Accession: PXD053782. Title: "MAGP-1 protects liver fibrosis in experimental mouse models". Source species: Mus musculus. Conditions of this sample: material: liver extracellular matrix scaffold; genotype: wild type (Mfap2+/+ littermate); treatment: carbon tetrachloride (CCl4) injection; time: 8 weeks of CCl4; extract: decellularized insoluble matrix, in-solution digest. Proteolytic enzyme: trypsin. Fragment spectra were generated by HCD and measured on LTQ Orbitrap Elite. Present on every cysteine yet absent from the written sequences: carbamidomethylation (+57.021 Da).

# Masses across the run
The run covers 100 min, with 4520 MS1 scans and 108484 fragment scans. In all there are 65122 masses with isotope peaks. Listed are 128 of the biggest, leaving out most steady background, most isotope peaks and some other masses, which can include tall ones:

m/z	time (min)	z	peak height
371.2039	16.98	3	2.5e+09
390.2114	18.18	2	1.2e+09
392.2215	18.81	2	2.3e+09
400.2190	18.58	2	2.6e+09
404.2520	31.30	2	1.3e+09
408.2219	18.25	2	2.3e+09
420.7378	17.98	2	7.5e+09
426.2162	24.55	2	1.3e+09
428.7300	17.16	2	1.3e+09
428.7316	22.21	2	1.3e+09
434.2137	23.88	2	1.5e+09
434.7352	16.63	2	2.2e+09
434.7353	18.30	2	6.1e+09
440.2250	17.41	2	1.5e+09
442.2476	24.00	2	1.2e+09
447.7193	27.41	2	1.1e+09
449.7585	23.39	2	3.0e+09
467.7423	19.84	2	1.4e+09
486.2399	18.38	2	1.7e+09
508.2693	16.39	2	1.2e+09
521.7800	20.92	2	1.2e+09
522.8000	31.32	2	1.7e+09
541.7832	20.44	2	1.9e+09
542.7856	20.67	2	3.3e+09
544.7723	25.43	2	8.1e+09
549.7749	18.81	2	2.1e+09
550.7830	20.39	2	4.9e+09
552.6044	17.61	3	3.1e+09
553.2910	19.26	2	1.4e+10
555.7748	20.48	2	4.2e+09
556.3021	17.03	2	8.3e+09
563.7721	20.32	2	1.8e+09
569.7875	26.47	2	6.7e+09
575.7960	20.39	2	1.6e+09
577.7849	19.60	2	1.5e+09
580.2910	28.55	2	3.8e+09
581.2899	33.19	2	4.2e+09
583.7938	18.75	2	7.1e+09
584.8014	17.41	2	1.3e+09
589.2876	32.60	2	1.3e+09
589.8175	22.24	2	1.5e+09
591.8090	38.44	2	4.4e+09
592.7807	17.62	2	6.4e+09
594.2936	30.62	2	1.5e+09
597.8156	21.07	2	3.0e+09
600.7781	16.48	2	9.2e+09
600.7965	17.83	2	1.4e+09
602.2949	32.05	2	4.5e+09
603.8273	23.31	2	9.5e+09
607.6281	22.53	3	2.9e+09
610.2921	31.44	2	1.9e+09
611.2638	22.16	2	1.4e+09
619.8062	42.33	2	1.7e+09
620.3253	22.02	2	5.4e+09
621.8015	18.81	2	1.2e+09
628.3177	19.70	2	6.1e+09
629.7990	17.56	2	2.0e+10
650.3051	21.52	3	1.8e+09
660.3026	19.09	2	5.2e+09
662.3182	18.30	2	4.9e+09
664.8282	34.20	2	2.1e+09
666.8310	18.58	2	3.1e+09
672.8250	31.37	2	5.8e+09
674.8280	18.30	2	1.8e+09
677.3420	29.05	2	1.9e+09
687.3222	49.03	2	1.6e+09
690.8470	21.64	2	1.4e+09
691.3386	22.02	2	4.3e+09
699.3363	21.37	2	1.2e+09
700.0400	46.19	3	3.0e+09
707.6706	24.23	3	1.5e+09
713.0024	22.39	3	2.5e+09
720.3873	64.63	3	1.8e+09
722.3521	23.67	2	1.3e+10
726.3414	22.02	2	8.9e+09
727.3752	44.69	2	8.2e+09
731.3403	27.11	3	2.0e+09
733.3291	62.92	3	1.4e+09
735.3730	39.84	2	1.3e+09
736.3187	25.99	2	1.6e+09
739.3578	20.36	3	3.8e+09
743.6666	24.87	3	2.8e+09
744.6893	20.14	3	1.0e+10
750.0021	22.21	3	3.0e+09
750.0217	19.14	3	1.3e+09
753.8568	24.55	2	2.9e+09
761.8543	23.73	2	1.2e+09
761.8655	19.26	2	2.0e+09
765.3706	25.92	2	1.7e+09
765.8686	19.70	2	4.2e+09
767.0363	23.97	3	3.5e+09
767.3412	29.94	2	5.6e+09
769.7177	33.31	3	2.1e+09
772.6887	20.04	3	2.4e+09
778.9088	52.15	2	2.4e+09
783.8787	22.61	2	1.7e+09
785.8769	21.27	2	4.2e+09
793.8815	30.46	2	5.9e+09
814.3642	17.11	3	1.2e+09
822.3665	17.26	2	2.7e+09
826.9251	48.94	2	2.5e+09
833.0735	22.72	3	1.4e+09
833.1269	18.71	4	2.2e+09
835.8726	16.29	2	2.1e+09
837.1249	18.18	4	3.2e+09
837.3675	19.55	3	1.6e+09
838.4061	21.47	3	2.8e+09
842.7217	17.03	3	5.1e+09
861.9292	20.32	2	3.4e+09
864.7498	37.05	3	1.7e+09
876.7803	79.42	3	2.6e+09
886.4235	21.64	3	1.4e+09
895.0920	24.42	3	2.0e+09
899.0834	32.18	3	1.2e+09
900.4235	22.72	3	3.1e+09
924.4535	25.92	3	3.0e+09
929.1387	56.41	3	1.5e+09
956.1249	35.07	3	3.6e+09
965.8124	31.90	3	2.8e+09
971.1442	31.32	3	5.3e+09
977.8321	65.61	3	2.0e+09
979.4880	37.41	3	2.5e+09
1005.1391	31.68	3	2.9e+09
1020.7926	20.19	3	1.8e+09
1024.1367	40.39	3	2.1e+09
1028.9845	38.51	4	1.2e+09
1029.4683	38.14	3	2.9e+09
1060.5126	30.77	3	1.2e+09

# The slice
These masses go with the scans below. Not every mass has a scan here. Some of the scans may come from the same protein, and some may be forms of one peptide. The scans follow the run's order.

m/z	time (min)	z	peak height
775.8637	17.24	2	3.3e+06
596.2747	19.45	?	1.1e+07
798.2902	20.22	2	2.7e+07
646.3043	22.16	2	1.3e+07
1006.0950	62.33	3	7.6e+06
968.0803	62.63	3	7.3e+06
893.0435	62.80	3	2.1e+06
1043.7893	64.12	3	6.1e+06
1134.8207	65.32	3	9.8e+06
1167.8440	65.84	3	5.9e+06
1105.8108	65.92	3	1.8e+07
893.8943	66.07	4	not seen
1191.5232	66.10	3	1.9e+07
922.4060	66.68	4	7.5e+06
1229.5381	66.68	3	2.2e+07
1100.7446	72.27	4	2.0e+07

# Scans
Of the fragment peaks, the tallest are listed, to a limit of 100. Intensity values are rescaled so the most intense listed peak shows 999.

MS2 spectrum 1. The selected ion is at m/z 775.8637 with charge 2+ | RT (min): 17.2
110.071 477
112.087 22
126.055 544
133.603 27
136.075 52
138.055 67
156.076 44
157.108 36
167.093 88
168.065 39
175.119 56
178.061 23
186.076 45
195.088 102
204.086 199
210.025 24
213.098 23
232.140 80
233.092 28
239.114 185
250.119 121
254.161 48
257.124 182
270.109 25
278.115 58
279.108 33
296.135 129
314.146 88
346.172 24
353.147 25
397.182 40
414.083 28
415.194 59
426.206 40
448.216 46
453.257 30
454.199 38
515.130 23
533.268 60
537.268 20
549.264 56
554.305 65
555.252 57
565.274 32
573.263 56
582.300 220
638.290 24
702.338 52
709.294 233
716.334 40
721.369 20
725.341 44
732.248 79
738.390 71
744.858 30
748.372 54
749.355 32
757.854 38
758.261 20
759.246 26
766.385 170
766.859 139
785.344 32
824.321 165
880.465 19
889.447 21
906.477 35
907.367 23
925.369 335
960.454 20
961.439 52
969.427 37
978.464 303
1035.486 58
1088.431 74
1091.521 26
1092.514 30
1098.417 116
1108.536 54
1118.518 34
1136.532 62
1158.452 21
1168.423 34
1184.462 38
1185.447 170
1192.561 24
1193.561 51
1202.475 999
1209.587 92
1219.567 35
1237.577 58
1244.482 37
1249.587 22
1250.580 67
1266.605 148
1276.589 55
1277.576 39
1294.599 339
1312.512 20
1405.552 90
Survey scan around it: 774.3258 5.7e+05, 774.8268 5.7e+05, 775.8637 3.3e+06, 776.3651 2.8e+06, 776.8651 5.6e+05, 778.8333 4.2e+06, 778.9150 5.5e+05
Assigned peaks: y2 +HT (257.124), y3 +G (314.146), y4 +T (415.194), y6 +GT (573.263), y8 +PD (785.344), y10 +PS (969.427), b2 +RP (254.161), b5 +GAA (453.257), b6 +E (582.300), b8 +PS (766.385), b10 +PD (978.464), b11 +G (1035.486), b12 +T (1136.532), b13 +T (1237.577), b14 +G (1294.599), b15++ +H (716.334), y2-H2O (239.114), y3-H2O (296.135), y4-H2O (397.182), y6-H2O (555.252), b6-NH3 (565.274), b8-H2O (748.372), b8-NH3 (749.355), b10-H2O (960.454), b10-NH3 (961.439), b12-H2O (1118.518), b13-H2O (1219.567), b14-H2O (1276.589), b14-NH3 (1277.576), a6 (554.305), a8 (738.390), a12 (1108.536), a13 (1209.587), a14 (1266.605), precursor-H2O++ (766.859), internal PDG (270.109), immonium H (110.071), immonium R-NH3 (112.087)
What it could be:
1) RPGAAEPSPDGTTGHT	firm

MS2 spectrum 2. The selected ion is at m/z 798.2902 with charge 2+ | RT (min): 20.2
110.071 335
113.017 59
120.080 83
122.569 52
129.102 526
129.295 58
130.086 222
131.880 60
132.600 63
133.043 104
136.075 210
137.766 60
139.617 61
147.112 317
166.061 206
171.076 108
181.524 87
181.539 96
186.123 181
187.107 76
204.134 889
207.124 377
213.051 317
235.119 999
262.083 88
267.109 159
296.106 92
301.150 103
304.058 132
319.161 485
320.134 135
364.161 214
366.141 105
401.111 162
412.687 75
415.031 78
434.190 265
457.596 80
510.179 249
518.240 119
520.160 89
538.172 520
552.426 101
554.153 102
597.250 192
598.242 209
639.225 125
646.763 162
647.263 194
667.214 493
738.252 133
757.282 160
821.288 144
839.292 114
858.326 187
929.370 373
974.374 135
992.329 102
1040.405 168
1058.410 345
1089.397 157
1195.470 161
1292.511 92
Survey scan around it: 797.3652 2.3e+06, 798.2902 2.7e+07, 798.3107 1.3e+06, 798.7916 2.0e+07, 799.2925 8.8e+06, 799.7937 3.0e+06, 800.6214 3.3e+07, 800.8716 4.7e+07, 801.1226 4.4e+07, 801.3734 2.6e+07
Assigned peaks: y1 +K (147.112), y2 +G (204.134), y3 +D (319.161), y4 +D (434.190), y5 +Y (597.250), y6 +C (757.282), y7 +T (858.326), y8 +A (929.370), y9 +E (1058.410), y10 +H (1195.470), y10++ (598.242), y11 +P (1292.511), y11++ (646.763), b2 +(+27.99)-CD (304.058), b3 +P (401.111), b4 +H (538.172), b5 +E (667.214), b6 +A (738.252), b7 +T (839.292), y1-H2O (129.102), y1-NH3 (130.086), y2-H2O (186.123), y2-NH3 (187.107), y3-H2O (301.150), y9-H2O (1040.405), b4-H2O (520.160), b7-H2O (821.288), a4 (510.179), internal PH-CO (207.124), internal PH (235.119), internal TC (262.083), internal HE (267.109), internal PHE (364.161), internal CYDD (554.153), immonium H (110.071), immonium C(cam) (133.043), immonium Y (136.075), y11++ iso1 (647.263)
What it could be:
1) (+27.99)-CDPHEATCYDDGK	good

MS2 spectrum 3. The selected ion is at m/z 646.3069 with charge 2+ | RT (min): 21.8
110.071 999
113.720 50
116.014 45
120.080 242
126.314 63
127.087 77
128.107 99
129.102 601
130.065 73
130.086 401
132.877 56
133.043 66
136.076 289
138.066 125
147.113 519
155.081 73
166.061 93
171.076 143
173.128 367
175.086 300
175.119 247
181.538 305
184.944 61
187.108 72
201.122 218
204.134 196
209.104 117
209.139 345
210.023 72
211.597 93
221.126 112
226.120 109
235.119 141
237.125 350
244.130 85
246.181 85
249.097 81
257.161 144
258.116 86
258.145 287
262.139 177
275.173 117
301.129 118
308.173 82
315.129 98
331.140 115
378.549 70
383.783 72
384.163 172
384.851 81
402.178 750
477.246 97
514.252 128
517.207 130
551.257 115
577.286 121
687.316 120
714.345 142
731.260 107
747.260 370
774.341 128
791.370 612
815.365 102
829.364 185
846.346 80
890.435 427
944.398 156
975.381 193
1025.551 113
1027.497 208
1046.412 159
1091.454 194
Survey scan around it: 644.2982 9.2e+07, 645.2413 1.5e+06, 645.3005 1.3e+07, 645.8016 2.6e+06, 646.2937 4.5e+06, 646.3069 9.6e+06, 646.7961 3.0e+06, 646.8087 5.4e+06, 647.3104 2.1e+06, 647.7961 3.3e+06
Assigned peaks: y1 +K (147.113), y2 +Q (275.173), y3 +W(+15.99) (477.246), y6 +GEQ (791.370), y7 +V (890.435), y8 +H (1027.497), y8++ (514.252), b3 +TYH (402.178), b6 +VGE (687.316), b7 +Q (815.365), y1-H2O (129.102), y1-NH3 (130.086), y2-H2O (257.161), y2-NH3 (258.145), y6-NH3 (774.341), b3-H2O (384.163), a2 (237.125), internal YH (301.129), internal GEQ (315.129), internal QW(+15.99) (331.140), internal GEQW(+15.99) (517.207), immonium H (110.071), immonium Y (136.076)
What it could be:
1) TYHVGEQW(+15.99)QK	good

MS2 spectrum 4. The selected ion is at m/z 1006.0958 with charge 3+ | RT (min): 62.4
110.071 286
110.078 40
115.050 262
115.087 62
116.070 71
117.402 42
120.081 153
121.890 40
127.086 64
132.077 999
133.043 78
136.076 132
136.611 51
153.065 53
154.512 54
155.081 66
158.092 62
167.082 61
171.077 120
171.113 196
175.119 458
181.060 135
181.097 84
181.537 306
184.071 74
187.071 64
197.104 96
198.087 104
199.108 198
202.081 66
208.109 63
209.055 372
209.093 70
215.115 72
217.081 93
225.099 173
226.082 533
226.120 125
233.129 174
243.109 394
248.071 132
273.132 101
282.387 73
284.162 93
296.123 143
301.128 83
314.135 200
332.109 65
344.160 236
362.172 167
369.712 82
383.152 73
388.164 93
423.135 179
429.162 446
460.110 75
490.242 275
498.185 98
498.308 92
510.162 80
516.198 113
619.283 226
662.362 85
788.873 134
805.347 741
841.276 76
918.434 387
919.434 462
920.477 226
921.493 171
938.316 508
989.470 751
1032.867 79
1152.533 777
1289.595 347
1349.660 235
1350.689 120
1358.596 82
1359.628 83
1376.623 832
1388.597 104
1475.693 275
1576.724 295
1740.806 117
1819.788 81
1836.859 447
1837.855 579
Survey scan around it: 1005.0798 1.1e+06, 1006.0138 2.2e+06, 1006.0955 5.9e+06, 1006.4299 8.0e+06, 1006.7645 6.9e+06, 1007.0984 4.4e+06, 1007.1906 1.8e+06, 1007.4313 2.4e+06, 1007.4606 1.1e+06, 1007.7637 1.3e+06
Assigned peaks: y1 +R (175.119), y3 +WE (490.242), y4 +E (619.283), y6 +GE (805.347), y7 +I (918.434), y8 +A (989.470), y9 +Y (1152.533), y10 +H (1289.595), y11 +S (1376.623), y12 +V (1475.693), y13++ +T (788.873), y15 +PY (1836.859), b2 +NQ (243.109), y1-NH3 (158.092), b2-H2O (225.099), b2-NH3 (226.082), a2 (215.115), internal IG (171.113), internal PT-H2O (181.097), internal GE (187.071), internal PT (199.108), internal TD (217.081), internal QP (226.120), internal SC (248.071), internal PTD-H2O (296.123), internal HY (301.128), internal PTD (314.135), internal TDD (332.109), internal PYT-H2O (344.160), internal PYT (362.172), internal SHY (388.164), internal CFD (423.135), internal PTDD (429.162), internal DSCF (510.162), immonium H (110.071), immonium F (120.081), immonium C(cam) (133.043), immonium Y (136.076), y15 iso1 (1837.855)
What it could be:
1) NQPTDDSCFDPYTVSHYAIGEEWER	firm

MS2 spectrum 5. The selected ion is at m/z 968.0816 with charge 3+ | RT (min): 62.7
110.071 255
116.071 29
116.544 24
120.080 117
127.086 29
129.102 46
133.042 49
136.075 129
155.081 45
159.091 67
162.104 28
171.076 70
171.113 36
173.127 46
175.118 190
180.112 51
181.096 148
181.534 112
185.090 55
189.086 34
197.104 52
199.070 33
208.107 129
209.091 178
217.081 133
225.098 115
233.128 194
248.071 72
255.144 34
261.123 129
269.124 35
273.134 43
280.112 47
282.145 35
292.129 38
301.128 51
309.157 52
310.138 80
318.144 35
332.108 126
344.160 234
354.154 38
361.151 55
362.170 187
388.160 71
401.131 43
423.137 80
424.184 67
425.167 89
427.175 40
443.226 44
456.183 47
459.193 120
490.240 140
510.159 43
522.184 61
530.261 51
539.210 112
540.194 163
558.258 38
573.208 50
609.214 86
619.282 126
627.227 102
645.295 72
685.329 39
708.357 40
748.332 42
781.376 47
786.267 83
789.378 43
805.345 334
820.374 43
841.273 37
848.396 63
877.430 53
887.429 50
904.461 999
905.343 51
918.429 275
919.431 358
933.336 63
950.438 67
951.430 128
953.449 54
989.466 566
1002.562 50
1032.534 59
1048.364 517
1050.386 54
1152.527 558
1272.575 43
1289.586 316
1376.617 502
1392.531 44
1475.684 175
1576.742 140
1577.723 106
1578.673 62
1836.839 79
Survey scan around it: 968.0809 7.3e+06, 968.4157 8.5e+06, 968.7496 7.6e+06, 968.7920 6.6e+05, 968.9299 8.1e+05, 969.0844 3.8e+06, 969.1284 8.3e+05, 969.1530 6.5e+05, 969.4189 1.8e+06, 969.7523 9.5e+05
Against scan 4, this peptide measures about 114.04 Da lighter. The peaks in common include that scan's y6, y7, y8, y9, y10, y11, y12 and y15.
Assigned peaks: y1 +R (175.118), y3 +WE (490.240), y4 +E (619.282), y6 +GE (805.345), y7 +I (918.429), y8 +A (989.466), y9 +Y (1152.527), y10 +H (1289.586), y10++ (645.295), y11 +S (1376.617), y12 +V (1475.684), y13 +T (1576.742), y15 +PY (1836.839), b2-H2O (208.107), b2-NH3 (209.091), b3-H2O (309.157), b3-NH3 (310.138), b4-H2O (424.184), b4-NH3 (425.167), b5-H2O (539.210), b5-NH3 (540.194), b6-NH3 (627.227), b7-H2O (786.267), b8-H2O (933.336), b9-H2O (1048.364), internal IG (171.113), internal TD-CO (189.086), internal SH-CO (197.104), internal TD-H2O (199.070), internal TD (217.081), internal SH (225.098), internal PY-CO (233.128), internal SC (248.071), internal PY (261.123), internal HY-CO (273.134), internal HY (301.128), internal TDD (332.108), internal PYT-H2O (344.160), internal PYT (362.170), internal SHY (388.160), internal PYTVSH (685.329), immonium H (110.071), immonium F (120.080), immonium C(cam) (133.042), immonium Y (136.075), immonium W (159.091)
What it could be:
1) QPTDDSCFDPYTVSHYAIGEEWER	firm

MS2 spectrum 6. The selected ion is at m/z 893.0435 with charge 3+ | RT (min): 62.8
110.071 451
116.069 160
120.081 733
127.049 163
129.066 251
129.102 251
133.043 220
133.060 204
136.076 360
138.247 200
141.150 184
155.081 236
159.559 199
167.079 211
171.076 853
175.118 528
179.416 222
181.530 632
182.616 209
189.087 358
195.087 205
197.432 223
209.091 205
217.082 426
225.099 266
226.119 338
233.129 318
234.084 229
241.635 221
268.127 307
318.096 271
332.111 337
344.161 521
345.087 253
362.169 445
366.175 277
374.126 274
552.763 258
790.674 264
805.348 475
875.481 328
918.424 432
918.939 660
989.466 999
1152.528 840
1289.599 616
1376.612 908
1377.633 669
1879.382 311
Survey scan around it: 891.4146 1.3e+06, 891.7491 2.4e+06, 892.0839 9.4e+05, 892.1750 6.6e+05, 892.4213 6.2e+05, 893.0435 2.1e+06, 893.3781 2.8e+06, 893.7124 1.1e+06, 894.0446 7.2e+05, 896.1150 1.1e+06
Relative to scan 5, the neutral mass is about 225.11 Da lighter. Recurring here: scan 5's y1, y6, y7, y8, y9, y10 and y11.
Assigned peaks: y1 +R (175.118), y6 (805.348), y7 +I (918.424), y8 +A (989.466), y9 +Y (1152.528), y10 +H (1289.599), y11 +S (1376.612), y15++ (918.939), b2 +TD (217.082), b3 +D (332.111), a2 (189.087), internal SH (225.099), internal DDS (318.096), internal PYT-H2O (344.161), internal PYT (362.169), immonium H (110.071), immonium F (120.081), immonium C(cam) (133.043), immonium Y (136.076)
What it could be:
1) TDDSCFDPYTVSHYAIGEEWER	good

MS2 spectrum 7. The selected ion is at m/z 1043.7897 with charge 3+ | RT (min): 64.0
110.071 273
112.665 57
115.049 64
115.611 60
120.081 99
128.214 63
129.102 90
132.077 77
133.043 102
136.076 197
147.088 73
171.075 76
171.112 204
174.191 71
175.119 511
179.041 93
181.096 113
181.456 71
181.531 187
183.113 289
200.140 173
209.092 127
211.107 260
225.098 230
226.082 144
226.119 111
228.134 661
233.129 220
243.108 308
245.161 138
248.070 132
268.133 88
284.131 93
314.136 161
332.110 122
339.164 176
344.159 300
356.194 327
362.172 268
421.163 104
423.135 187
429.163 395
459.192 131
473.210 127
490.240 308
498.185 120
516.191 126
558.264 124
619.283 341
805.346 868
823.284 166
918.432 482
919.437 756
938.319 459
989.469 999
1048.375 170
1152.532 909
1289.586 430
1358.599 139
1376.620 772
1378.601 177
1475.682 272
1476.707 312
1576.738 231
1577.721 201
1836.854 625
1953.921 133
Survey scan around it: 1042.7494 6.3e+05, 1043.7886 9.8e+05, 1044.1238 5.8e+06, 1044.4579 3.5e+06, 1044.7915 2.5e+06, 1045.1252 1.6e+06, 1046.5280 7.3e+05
Compared with scan 4, this peptide measures about 113.08 Da heavier. Recurring here: scan 4's y6, y7, y8, y9, y10, y11, y12 and y15. Shifted by that mass: that scan's b2 to 356.194 (b3 here).
Assigned peaks: y1 +R (175.119), y3 +WE (490.240), y4 +E (619.283), y6 +GE (805.346), y7 +I (918.432), y8 +A (989.469), y9 +Y (1152.532), y10 +H (1289.586), y11 +S (1376.620), y12 +V (1475.682), y13 +T (1576.738), y15 +PY (1836.854), b2 +LN (228.134), b3 +Q (356.194), y3-NH3 (473.210), y11-H2O (1358.599), b2-NH3 (211.107), b3-NH3 (339.164), a2 (200.140), internal IG (171.112), internal SH (225.098), internal QP (226.119), internal NQ (243.108), internal SC (248.070), internal PTD (314.136), internal TDD (332.110), internal PYT-H2O (344.159), internal PYT (362.172), internal CFD (423.135), internal PTDD (429.163), internal PTDDS (516.191), immonium H (110.071), immonium F (120.081), immonium C(cam) (133.043), immonium Y (136.076)
What it could be:
1) LNQPTDDSCFDPYTVSHYAIGEEWER	firm

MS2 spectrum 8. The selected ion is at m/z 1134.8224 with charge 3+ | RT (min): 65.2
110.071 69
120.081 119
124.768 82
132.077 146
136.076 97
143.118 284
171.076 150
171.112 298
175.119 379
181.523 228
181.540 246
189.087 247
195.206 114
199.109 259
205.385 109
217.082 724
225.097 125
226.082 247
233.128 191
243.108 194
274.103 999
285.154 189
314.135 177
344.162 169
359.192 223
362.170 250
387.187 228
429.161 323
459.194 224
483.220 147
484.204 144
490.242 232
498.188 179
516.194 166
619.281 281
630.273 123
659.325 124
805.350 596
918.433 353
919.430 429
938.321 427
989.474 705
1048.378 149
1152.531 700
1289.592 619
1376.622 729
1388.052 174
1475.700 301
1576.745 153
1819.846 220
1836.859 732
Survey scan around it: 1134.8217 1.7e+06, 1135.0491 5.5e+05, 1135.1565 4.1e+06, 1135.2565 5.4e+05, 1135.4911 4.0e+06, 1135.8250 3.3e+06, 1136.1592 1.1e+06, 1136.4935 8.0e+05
Relative to scan 7, this peptide measures about 273.10 Da heavier. Shared peaks include scan 7's y7, y8, y9, y10, y11, y12, y13 and y15.
Assigned peaks: y1 +R (175.119), y3 +WE (490.242), y4 +E (619.281), y6 +GE (805.350), y7 +I (918.433), y8 +A (989.474), y9 +Y (1152.531), y10 +H (1289.592), y11 +S (1376.622), y12 +V (1475.700), y13 +T (1576.745), y15 +PY (1836.859), b2 +SE (217.082), b3 +G (274.103), b4 +L (387.187), y15-NH3 (1819.846), b5-H2O (483.220), b5-NH3 (484.204), a2 (189.087), a4 (359.192), internal GL-CO (143.118), internal GL (171.112), internal PT (199.109), internal SH (225.097), internal NQ (243.108), internal GLN (285.154), internal PTD (314.135), internal PYT-H2O (344.162), internal PYT (362.170), internal PTDD (429.161), internal PTDDS (516.194), immonium H (110.071), immonium F (120.081), immonium Y (136.076)
What it could be:
1) SEGLNQPTDDSCFDPYTVSHYAIGEEWER	firm

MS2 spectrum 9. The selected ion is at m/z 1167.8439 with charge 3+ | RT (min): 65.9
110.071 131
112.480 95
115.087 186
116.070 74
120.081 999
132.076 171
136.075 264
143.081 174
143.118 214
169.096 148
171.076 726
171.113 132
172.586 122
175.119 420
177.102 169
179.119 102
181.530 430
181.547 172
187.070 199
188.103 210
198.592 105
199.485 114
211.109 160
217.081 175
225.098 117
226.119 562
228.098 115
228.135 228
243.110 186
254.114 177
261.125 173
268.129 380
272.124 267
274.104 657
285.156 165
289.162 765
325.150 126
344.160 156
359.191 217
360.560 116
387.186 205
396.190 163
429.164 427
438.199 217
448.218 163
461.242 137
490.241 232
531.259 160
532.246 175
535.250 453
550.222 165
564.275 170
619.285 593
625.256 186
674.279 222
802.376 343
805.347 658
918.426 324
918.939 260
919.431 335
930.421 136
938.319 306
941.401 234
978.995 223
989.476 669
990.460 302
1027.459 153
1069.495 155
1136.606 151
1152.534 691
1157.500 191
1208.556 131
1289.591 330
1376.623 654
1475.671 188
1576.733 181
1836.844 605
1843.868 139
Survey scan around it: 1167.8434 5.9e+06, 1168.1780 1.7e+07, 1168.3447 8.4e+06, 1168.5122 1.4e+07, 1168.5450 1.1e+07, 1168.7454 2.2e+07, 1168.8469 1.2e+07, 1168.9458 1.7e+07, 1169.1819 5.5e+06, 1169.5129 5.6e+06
Relative to scan 8, this peptide measures about 99.06 Da heavier. Recurring here: scan 8's y7, y8, y9, y10, y11, y12, y13 and y15.
Assigned peaks: y1 +R (175.119), y3 +WE (490.241), y4 +E (619.285), y6 +GE (805.347), y7 +I (918.426), y8 +A (989.476), y9 +Y (1152.534), y10 +H (1289.591), y11 +S (1376.623), y12 +V (1475.671), y13 +T (1576.733), y15 +PY (1836.844), y15++ (918.939), b2-H2O (169.096), internal SEG (274.104), internal GLN (285.156), internal SEGL (387.186), internal PTDD (429.164), internal PYTV (461.242), immonium H (110.071), immonium F (120.081), immonium Y (136.075), y7 iso1 (919.431)
What it could be:
1) VSEGLNQPTDDSCFDPYTVSHYAIGEEWER	good

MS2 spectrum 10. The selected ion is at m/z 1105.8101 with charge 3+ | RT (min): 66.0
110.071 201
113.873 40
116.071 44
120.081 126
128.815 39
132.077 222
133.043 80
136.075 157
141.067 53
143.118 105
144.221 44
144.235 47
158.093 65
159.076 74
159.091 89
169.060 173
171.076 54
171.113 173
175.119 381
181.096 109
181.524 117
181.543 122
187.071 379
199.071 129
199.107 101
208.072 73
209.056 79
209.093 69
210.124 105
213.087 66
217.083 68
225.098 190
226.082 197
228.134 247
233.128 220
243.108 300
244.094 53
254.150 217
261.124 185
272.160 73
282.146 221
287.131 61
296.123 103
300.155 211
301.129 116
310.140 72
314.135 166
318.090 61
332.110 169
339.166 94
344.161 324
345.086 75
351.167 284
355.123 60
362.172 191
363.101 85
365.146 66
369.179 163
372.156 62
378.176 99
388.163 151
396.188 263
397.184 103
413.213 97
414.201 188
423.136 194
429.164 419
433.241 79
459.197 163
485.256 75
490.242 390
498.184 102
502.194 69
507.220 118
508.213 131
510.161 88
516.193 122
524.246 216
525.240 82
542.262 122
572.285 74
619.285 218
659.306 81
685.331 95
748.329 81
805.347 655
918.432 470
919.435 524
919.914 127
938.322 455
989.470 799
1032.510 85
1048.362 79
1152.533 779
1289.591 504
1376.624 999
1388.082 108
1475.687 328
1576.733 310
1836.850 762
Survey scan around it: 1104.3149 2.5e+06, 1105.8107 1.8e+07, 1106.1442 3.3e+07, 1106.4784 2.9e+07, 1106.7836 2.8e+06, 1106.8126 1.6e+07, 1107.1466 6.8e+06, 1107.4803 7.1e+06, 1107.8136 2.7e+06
Against scan 8, this peptide measures about 87.04 Da lighter. Shared peaks include scan 8's y7, y8, y9, y10, y11, y12, y13 and y15. Moved by the same mass: that scan's b3 to 187.071 (b2 here), b4 to 300.155 (b3 here).
Assigned peaks: y1 +R (175.119), y3 +WE (490.242), y4 +E (619.285), y4++ (310.140), y5 +E (748.329), y6 +G (805.347), y7 +I (918.432), y8 +A (989.470), y9 +Y (1152.533), y10 +H (1289.591), y11 +S (1376.624), y12 +V (1475.687), y13 +T (1576.733), y15 +PY (1836.850), b2 +EG (187.071), b3 +L (300.155), b4 +N (414.201), b5 +Q (542.262), y1-NH3 (158.093), y2-NH3 (287.131), b2-H2O (169.060), b3-H2O (282.146), b4-H2O (396.188), b5-H2O (524.246), a2 (159.076), a3 (272.160), internal GL-CO (143.118), internal GL (171.113), internal PT-H2O (181.096), internal TD-H2O (199.071), internal PT (199.107), internal DP (213.087), internal TD (217.083), internal SH (225.098), internal LN (228.134), internal PY-CO (233.128), internal NQ (243.108), internal PY (261.124), internal PTD-H2O (296.123), internal HY (301.129), internal PTD (314.135), internal TDD (332.110), internal PYT-H2O (344.161), internal PYT (362.172), internal SHY (388.163), internal GLNQ (413.213), internal CFD (423.136), internal PTDD (429.164), internal SHYA (459.197), internal GEEW (502.194), internal PTDDS (516.193), internal PYTVSH (685.331), immonium H (110.071), immonium F (120.081), immonium C(cam) (133.043), immonium Y (136.075), immonium W (159.091), y7 iso1 (919.435)
What it could be:
1) EGLNQPTDDSCFDPYTVSHYAIGEEWER	firm

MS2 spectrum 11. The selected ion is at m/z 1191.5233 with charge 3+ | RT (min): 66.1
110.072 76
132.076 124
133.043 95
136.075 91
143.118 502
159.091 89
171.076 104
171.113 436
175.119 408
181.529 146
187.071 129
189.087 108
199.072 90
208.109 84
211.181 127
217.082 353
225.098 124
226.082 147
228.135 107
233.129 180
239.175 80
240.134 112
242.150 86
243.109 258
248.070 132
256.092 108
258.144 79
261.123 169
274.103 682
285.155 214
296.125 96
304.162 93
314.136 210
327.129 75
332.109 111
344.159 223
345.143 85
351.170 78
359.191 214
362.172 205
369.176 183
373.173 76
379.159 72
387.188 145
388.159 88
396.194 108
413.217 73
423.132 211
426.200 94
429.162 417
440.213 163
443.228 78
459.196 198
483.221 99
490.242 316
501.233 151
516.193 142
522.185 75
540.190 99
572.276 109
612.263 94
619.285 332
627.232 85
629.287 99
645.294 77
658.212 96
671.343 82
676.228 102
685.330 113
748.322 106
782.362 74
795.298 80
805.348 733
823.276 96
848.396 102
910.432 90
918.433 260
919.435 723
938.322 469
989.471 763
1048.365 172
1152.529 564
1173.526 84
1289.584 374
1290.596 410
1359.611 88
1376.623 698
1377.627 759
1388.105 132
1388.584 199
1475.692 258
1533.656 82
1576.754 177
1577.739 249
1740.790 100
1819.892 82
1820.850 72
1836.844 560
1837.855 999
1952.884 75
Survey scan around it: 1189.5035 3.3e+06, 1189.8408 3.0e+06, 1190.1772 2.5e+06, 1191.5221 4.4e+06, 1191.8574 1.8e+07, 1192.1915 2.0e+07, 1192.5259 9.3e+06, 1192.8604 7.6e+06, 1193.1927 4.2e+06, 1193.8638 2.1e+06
Against scan 9, this peptide measures about 71.04 Da heavier. Recurring here: that scan's y7, y8, y9, y10, y11, y12, y13 and y15.
Assigned peaks: y1 +R (175.119), y2 +E (304.162), y3 +W (490.242), y4 +E (619.285), y5 +E (748.322), y6 +G (805.348), y7 +I (918.433), y8 +A (989.471), y9 +Y (1152.529), y10 +H (1289.584), y10++ (645.294), y11 +S (1376.623), y12 +V (1475.692), y13 +T (1576.754), y15 +PY (1836.844), b2 +AV (171.113), b3 +S (258.144), b4 +E (387.188), b7 +GLN (671.343), y11-NH3 (1359.611), b3-H2O (240.134), b4-H2O (369.176), b5-H2O (426.200), b8-NH3 (782.362), b28-NH3++ (1533.656), a2 (143.118), a4 (359.191), internal AIG (242.150), internal SEG-H2O (256.092), internal SEG (274.103), internal GLN (285.155), internal PTD-H2O (296.125), internal PTD (314.136), internal TDD (332.109), internal PYT-H2O (344.159), internal PYT (362.172), internal VSEG (373.173), internal SHY (388.159), internal GLNQ (413.217), internal CFD (423.132), internal PTDD (429.162), internal SHYA (459.196), internal PTDDS (516.193), internal PTDDSC (676.228), internal PYTVSH (685.330), immonium H (110.072), immonium C(cam) (133.043), immonium Y (136.075), immonium W (159.091), y10 iso1 (1290.596), y11 iso1 (1377.627), y15 iso1 (1837.855)
What it could be:
1) AVSEGLNQPTDDSCFDPYTVSHYAIGEEWER	firm

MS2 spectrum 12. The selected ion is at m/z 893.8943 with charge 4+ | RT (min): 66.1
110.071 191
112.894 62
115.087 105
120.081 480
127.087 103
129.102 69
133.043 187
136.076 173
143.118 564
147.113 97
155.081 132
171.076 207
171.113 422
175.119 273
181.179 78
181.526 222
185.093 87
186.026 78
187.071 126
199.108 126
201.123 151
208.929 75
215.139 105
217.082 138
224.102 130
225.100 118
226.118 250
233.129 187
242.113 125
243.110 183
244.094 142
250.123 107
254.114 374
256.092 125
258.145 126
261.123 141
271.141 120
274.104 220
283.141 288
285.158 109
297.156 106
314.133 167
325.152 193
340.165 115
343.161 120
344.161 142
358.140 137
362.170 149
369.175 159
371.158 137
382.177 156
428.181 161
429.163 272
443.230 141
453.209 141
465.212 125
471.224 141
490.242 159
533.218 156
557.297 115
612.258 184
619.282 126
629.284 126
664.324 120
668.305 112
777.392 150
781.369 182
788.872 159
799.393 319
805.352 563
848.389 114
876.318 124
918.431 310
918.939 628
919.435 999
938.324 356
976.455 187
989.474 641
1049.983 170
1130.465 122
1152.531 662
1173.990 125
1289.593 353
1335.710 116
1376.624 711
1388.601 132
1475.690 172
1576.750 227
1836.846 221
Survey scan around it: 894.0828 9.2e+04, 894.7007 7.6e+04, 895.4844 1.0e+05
Same neutral mass as scan 11, in a different charge state and at about the same time. Recurring here: that scan's y7, y8, y9, y10, y11, y12, y13 and y15.
Assigned peaks: y1 +R (175.119), y3 +WE (490.242), y4 +E (619.282), y6 +GE (805.352), y7 +I (918.431), y8 +A (989.474), y9 +Y (1152.531), y10 +H (1289.593), y11 +S (1376.624), y12 +V (1475.690), y13 +T (1576.750), y13++ (788.872), y15 +PY (1836.846), y15++ (918.939), y16++ +D (976.455), y17++ +F (1049.983), b2 +AV (171.113), b3 +S (258.145), b6 +EGL (557.297), b8 +NQ (799.393), b4-H2O (369.175), a2 (143.118), internal EG (187.071), internal PT (199.108), internal TV (201.123), internal SE (217.082), internal SH (225.100), internal QP (226.118), internal PY-CO (233.129), internal NQ (243.110), internal SEG-H2O (256.092), internal PY (261.123), internal SEG (274.104), internal GLN (285.158), internal PTD (314.133), internal NQP (340.165), internal PYT-H2O (344.161), internal PYT (362.170), internal PTDD (429.163), immonium H (110.071), immonium F (120.081), immonium C(cam) (133.043), immonium Y (136.076), y15++ iso1 (919.435)
What it could be:
1) AVSEGLNQPTDDSCFDPYTVSHYAIGEEWER	firm

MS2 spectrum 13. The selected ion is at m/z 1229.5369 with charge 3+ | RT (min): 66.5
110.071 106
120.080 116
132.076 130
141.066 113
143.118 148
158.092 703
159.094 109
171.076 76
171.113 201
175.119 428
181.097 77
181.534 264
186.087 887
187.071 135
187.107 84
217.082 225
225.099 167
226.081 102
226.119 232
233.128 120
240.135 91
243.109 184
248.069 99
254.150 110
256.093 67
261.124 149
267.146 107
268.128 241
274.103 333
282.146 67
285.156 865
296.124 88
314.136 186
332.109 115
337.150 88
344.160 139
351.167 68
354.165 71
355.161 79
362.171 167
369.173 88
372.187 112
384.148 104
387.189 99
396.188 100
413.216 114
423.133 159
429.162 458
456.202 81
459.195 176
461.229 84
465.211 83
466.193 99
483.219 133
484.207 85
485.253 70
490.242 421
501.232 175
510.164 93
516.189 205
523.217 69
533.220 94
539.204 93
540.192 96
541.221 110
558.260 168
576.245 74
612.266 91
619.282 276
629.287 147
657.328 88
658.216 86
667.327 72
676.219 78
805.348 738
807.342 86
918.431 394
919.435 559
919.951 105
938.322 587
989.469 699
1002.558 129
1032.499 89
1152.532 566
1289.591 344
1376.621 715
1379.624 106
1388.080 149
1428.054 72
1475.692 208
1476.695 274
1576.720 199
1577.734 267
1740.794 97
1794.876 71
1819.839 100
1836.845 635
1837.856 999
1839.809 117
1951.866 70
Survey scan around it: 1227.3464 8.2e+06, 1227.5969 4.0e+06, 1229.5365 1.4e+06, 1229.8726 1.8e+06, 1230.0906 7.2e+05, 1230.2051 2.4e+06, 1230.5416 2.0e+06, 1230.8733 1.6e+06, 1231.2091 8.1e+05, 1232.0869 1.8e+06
Compared with scan 12, the neutral mass is about 114.04 Da heavier. The peaks in common include that scan's y6, y7, y8, y9, y10, y11, y12 and y15. Moved by the same mass: that scan's b2 to 285.156 (b3 here), b3 to 372.187 (b4 here).
Assigned peaks: y1 +R (175.119), y3 +WE (490.242), y4 +E (619.282), y6 +GE (805.348), y7 +I (918.431), y8 +A (989.469), y9 +Y (1152.532), y10 +H (1289.591), y11 +S (1376.621), y12 +V (1475.692), y15 +PYT (1836.845), y16 +D (1951.866), b2 +NA (186.087), b3 +V (285.156), b4 +S (372.187), b5 +E (501.232), y15-NH3 (1819.839), b3-H2O (267.146), b3-NH3 (268.128), b4-NH3 (355.161), b5-H2O (483.219), b5-NH3 (484.207), b6-NH3 (541.221), a2 (158.092), internal AV-CO (143.118), internal AV (171.113), internal EG (187.071), internal VS (187.107), internal SE (217.082), internal SH (225.099), internal QP (226.119), internal PY-CO (233.128), internal NQ (243.109), internal SC (248.069), internal SEG-H2O (256.093), internal PY (261.124), internal SEG (274.103), internal PTD-H2O (296.124), internal PTD (314.136), internal TDD (332.109), internal PYT-H2O (344.160), internal PYT (362.171), internal AVSE (387.189), internal GLNQ (413.216), internal CFD (423.133), internal PTDD (429.162), internal HYAI (485.253), internal DSCF (510.164), internal PTDDS (516.189), internal FDPY (523.217), immonium H (110.071), immonium F (120.080), immonium W (159.094), y12 iso1 (1476.695), y15 iso1 (1837.856)
What it could be:
1) NAVSEGLNQPTDDSCFDPYTVSHYAIGEEWER	firm

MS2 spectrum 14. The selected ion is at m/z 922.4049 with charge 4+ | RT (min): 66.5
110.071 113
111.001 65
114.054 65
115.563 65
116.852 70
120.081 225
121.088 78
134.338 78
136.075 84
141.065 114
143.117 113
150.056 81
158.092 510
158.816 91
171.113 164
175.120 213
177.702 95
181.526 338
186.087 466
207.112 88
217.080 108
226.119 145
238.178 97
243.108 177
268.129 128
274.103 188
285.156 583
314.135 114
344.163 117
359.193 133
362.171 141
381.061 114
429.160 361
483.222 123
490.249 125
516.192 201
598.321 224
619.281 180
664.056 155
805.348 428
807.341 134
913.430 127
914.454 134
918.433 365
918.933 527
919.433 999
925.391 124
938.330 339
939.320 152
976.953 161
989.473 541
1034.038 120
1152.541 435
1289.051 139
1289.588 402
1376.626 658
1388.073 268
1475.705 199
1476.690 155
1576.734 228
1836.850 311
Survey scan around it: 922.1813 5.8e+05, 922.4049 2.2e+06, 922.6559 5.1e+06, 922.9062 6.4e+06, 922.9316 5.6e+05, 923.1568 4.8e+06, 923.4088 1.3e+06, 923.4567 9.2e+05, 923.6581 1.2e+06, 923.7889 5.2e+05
The same neutral mass as scan 13, in a different charge state and at about the same time. Recurring here: that scan's y6, y7, y8, y9, y10, y11, y12 and y15.
Assigned peaks: y1 +R (175.120), y3 +WE (490.249), y4 +E (619.281), y6 +GE (805.348), y7 +I (918.433), y8 +A (989.473), y9 +Y (1152.541), y10 +H (1289.588), y11 +S (1376.626), y12 +V (1475.705), y13 +T (1576.734), y15 +PY (1836.850), y15++ (918.933), y23+++ (925.391), b2 +NA (186.087), b3 +V (285.156), b9 (913.430), b3-NH3 (268.129), b5-H2O (483.222), a2 (158.092), internal AV-CO (143.117), internal AV (171.113), internal SE (217.080), internal QP (226.119), internal NQ (243.108), internal SEG (274.103), internal PTD (314.135), internal PYT-H2O (344.163), internal PYT (362.171), internal PTDD (429.160), internal PTDDS (516.192), immonium H (110.071), immonium F (120.081), immonium Y (136.075), y15++ iso1 (919.433)
What it could be:
1) NAVSEGLNQPTDDSCFDPYTVSHYAIGEEWER	good

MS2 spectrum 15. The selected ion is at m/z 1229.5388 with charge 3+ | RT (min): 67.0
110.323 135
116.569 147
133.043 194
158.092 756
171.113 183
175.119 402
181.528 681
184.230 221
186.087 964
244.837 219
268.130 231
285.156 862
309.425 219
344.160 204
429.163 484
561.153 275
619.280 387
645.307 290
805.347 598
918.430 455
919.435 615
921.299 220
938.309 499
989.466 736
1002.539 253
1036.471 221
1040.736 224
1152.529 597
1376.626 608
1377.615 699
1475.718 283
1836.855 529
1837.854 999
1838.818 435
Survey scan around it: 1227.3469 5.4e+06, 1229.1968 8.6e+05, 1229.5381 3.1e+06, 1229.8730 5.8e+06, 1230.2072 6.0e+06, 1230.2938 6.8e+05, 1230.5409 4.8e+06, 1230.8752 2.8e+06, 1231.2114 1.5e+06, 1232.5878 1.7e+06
The same neutral mass as scan 14, at another charge and at about the same time. Shared peaks include that scan's y1, y4, y6, y7, y8, y9, y11 and y15.
Assigned peaks: y1 +R (175.119), y4 +EWE (619.280), y6 +GE (805.347), y7 +I (918.430), y8 +A (989.466), y9 +Y (1152.529), y11 +SH (1376.626), y15 (1836.855), b2 +NA (186.087), b3 +V (285.156), b3-NH3 (268.130), a2 (158.092), internal AV (171.113), internal PTDD (429.163), immonium C(cam) (133.043), y15 iso1 (1837.854)
What it could be:
1) NAVSEGLNQPTDDSCFDPYTVSHYAIGEEWER	good

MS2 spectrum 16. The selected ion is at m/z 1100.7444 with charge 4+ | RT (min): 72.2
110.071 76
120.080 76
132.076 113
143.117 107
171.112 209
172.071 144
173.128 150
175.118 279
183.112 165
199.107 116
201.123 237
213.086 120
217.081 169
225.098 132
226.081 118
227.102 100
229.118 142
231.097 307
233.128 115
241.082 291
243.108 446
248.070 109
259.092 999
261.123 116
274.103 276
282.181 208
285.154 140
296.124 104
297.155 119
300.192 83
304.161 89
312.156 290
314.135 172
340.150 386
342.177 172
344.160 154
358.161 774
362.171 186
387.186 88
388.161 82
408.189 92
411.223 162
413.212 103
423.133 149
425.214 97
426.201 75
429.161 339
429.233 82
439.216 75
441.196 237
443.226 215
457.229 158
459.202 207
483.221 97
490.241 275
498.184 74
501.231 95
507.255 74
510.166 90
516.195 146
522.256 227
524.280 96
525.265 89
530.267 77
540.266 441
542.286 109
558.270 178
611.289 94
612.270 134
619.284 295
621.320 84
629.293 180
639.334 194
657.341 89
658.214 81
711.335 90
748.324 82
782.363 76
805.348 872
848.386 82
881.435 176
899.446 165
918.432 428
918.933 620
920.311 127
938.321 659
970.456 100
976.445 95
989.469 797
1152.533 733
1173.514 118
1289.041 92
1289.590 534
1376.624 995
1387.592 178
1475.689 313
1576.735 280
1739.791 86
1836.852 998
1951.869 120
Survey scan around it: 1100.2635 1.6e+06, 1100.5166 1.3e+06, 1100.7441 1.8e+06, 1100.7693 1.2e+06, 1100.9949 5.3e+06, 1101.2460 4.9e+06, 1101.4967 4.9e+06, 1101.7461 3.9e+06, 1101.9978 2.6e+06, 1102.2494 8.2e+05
Relative to scan 15, this peptide measures about 713.35 Da heavier. The peaks in common include that scan's y1, y4, y6, y7, y8, y9, y11 and y15. Moved by the same mass: scan 15's b2 to 899.446 (b9 here).
Assigned peaks: y1 +R (175.118), y2 +E (304.161), y3 +W (490.241), y4 +E (619.284), y5 +E (748.324), y6 +G (805.348), y7 +I (918.432), y8 +A (989.469), y9 +Y (1152.533), y10 +H (1289.590), y11 +S (1376.624), y12 +V (1475.689), y13 +T (1576.735), y14 +Y (1739.791), y15 +P (1836.852), y15++ (918.933), y16 +D (1951.869), y16++ (976.445), y19++ +SCF (1173.514), y23++ (1387.592), b2 +EE (259.092), b3 +V (358.161), b4 +V (457.229), b6 +TV (657.341), b9 +GNA (899.446), b2-H2O (241.082), b3-H2O (340.150), b4-H2O (439.216), b5-H2O (540.266), b6-H2O (639.334), b9-H2O (881.435), a2 (231.097), a4 (429.233), internal AV-CO (143.117), internal AV (171.112), internal GN (172.071), internal VT-CO (173.128), internal VT-H2O (183.112), internal PT (199.107), internal VT (201.123), internal DP (213.086), internal SE (217.081), internal SH (225.098), internal EV (229.118), internal PY-CO (233.128), internal NQ (243.108), internal SC (248.070), internal PY (261.123), internal SEG (274.103), internal VVT-H2O (282.181), internal NAV (285.154), internal PTD-H2O (296.124), internal VVT (300.192), internal PTD (314.135), internal VGNA (342.177), internal PYT-H2O (344.160), internal PYT (362.171), internal AVSE (387.186), internal SHY (388.161), internal GLNQ (413.212), internal CFD (423.133), internal TVSH (425.214), internal PTDD (429.161), internal DSCF (510.166), internal PTDDS (516.195), immonium H (110.071), immonium F (120.080)
What it could be:
1) EEVVTVGNAVSEGLNQPTDDSCFDPYTVSHYAIGEEWER	firm

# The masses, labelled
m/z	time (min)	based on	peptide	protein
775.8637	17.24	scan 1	RPGAAEPSPDGTTGHT	Fn1
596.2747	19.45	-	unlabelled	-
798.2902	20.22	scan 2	(+27.99)-CDPHEATCYDDGK	Fn1
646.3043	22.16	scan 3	TYHVGEQW(+15.99)QK	Fn1
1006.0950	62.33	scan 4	NQPTDDSCFDPYTVSHYAIGEEWER	Fn1
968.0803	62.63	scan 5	QPTDDSCFDPYTVSHYAIGEEWER	Fn1
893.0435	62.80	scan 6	TDDSCFDPYTVSHYAIGEEWER	Fn1
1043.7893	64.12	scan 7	LNQPTDDSCFDPYTVSHYAIGEEWER	Fn1
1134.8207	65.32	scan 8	SEGLNQPTDDSCFDPYTVSHYAIGEEWER	Fn1
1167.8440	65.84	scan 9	VSEGLNQPTDDSCFDPYTVSHYAIGEEWER	Fn1
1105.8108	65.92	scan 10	EGLNQPTDDSCFDPYTVSHYAIGEEWER	Fn1
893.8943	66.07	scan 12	AVSEGLNQPTDDSCFDPYTVSHYAIGEEWER	Fn1
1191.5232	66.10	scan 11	AVSEGLNQPTDDSCFDPYTVSHYAIGEEWER	Fn1
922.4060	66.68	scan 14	NAVSEGLNQPTDDSCFDPYTVSHYAIGEEWER	Fn1
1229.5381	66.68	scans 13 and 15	NAVSEGLNQPTDDSCFDPYTVSHYAIGEEWER	Fn1
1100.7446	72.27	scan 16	EEVVTVGNAVSEGLNQPTDDSCFDPYTVSHYAIGEEWER	Fn1

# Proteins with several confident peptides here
- Scans 1, 2, 3, 4, 5, 6, 7, 8, 9, 10, 11, 12, 13, 14, 15 and 16: 13 peptides of Fibronectin (Fn1, P11276). These scans cover residues 2275-2313, 2378-2400 and 2425-2440 of its 2477 residues.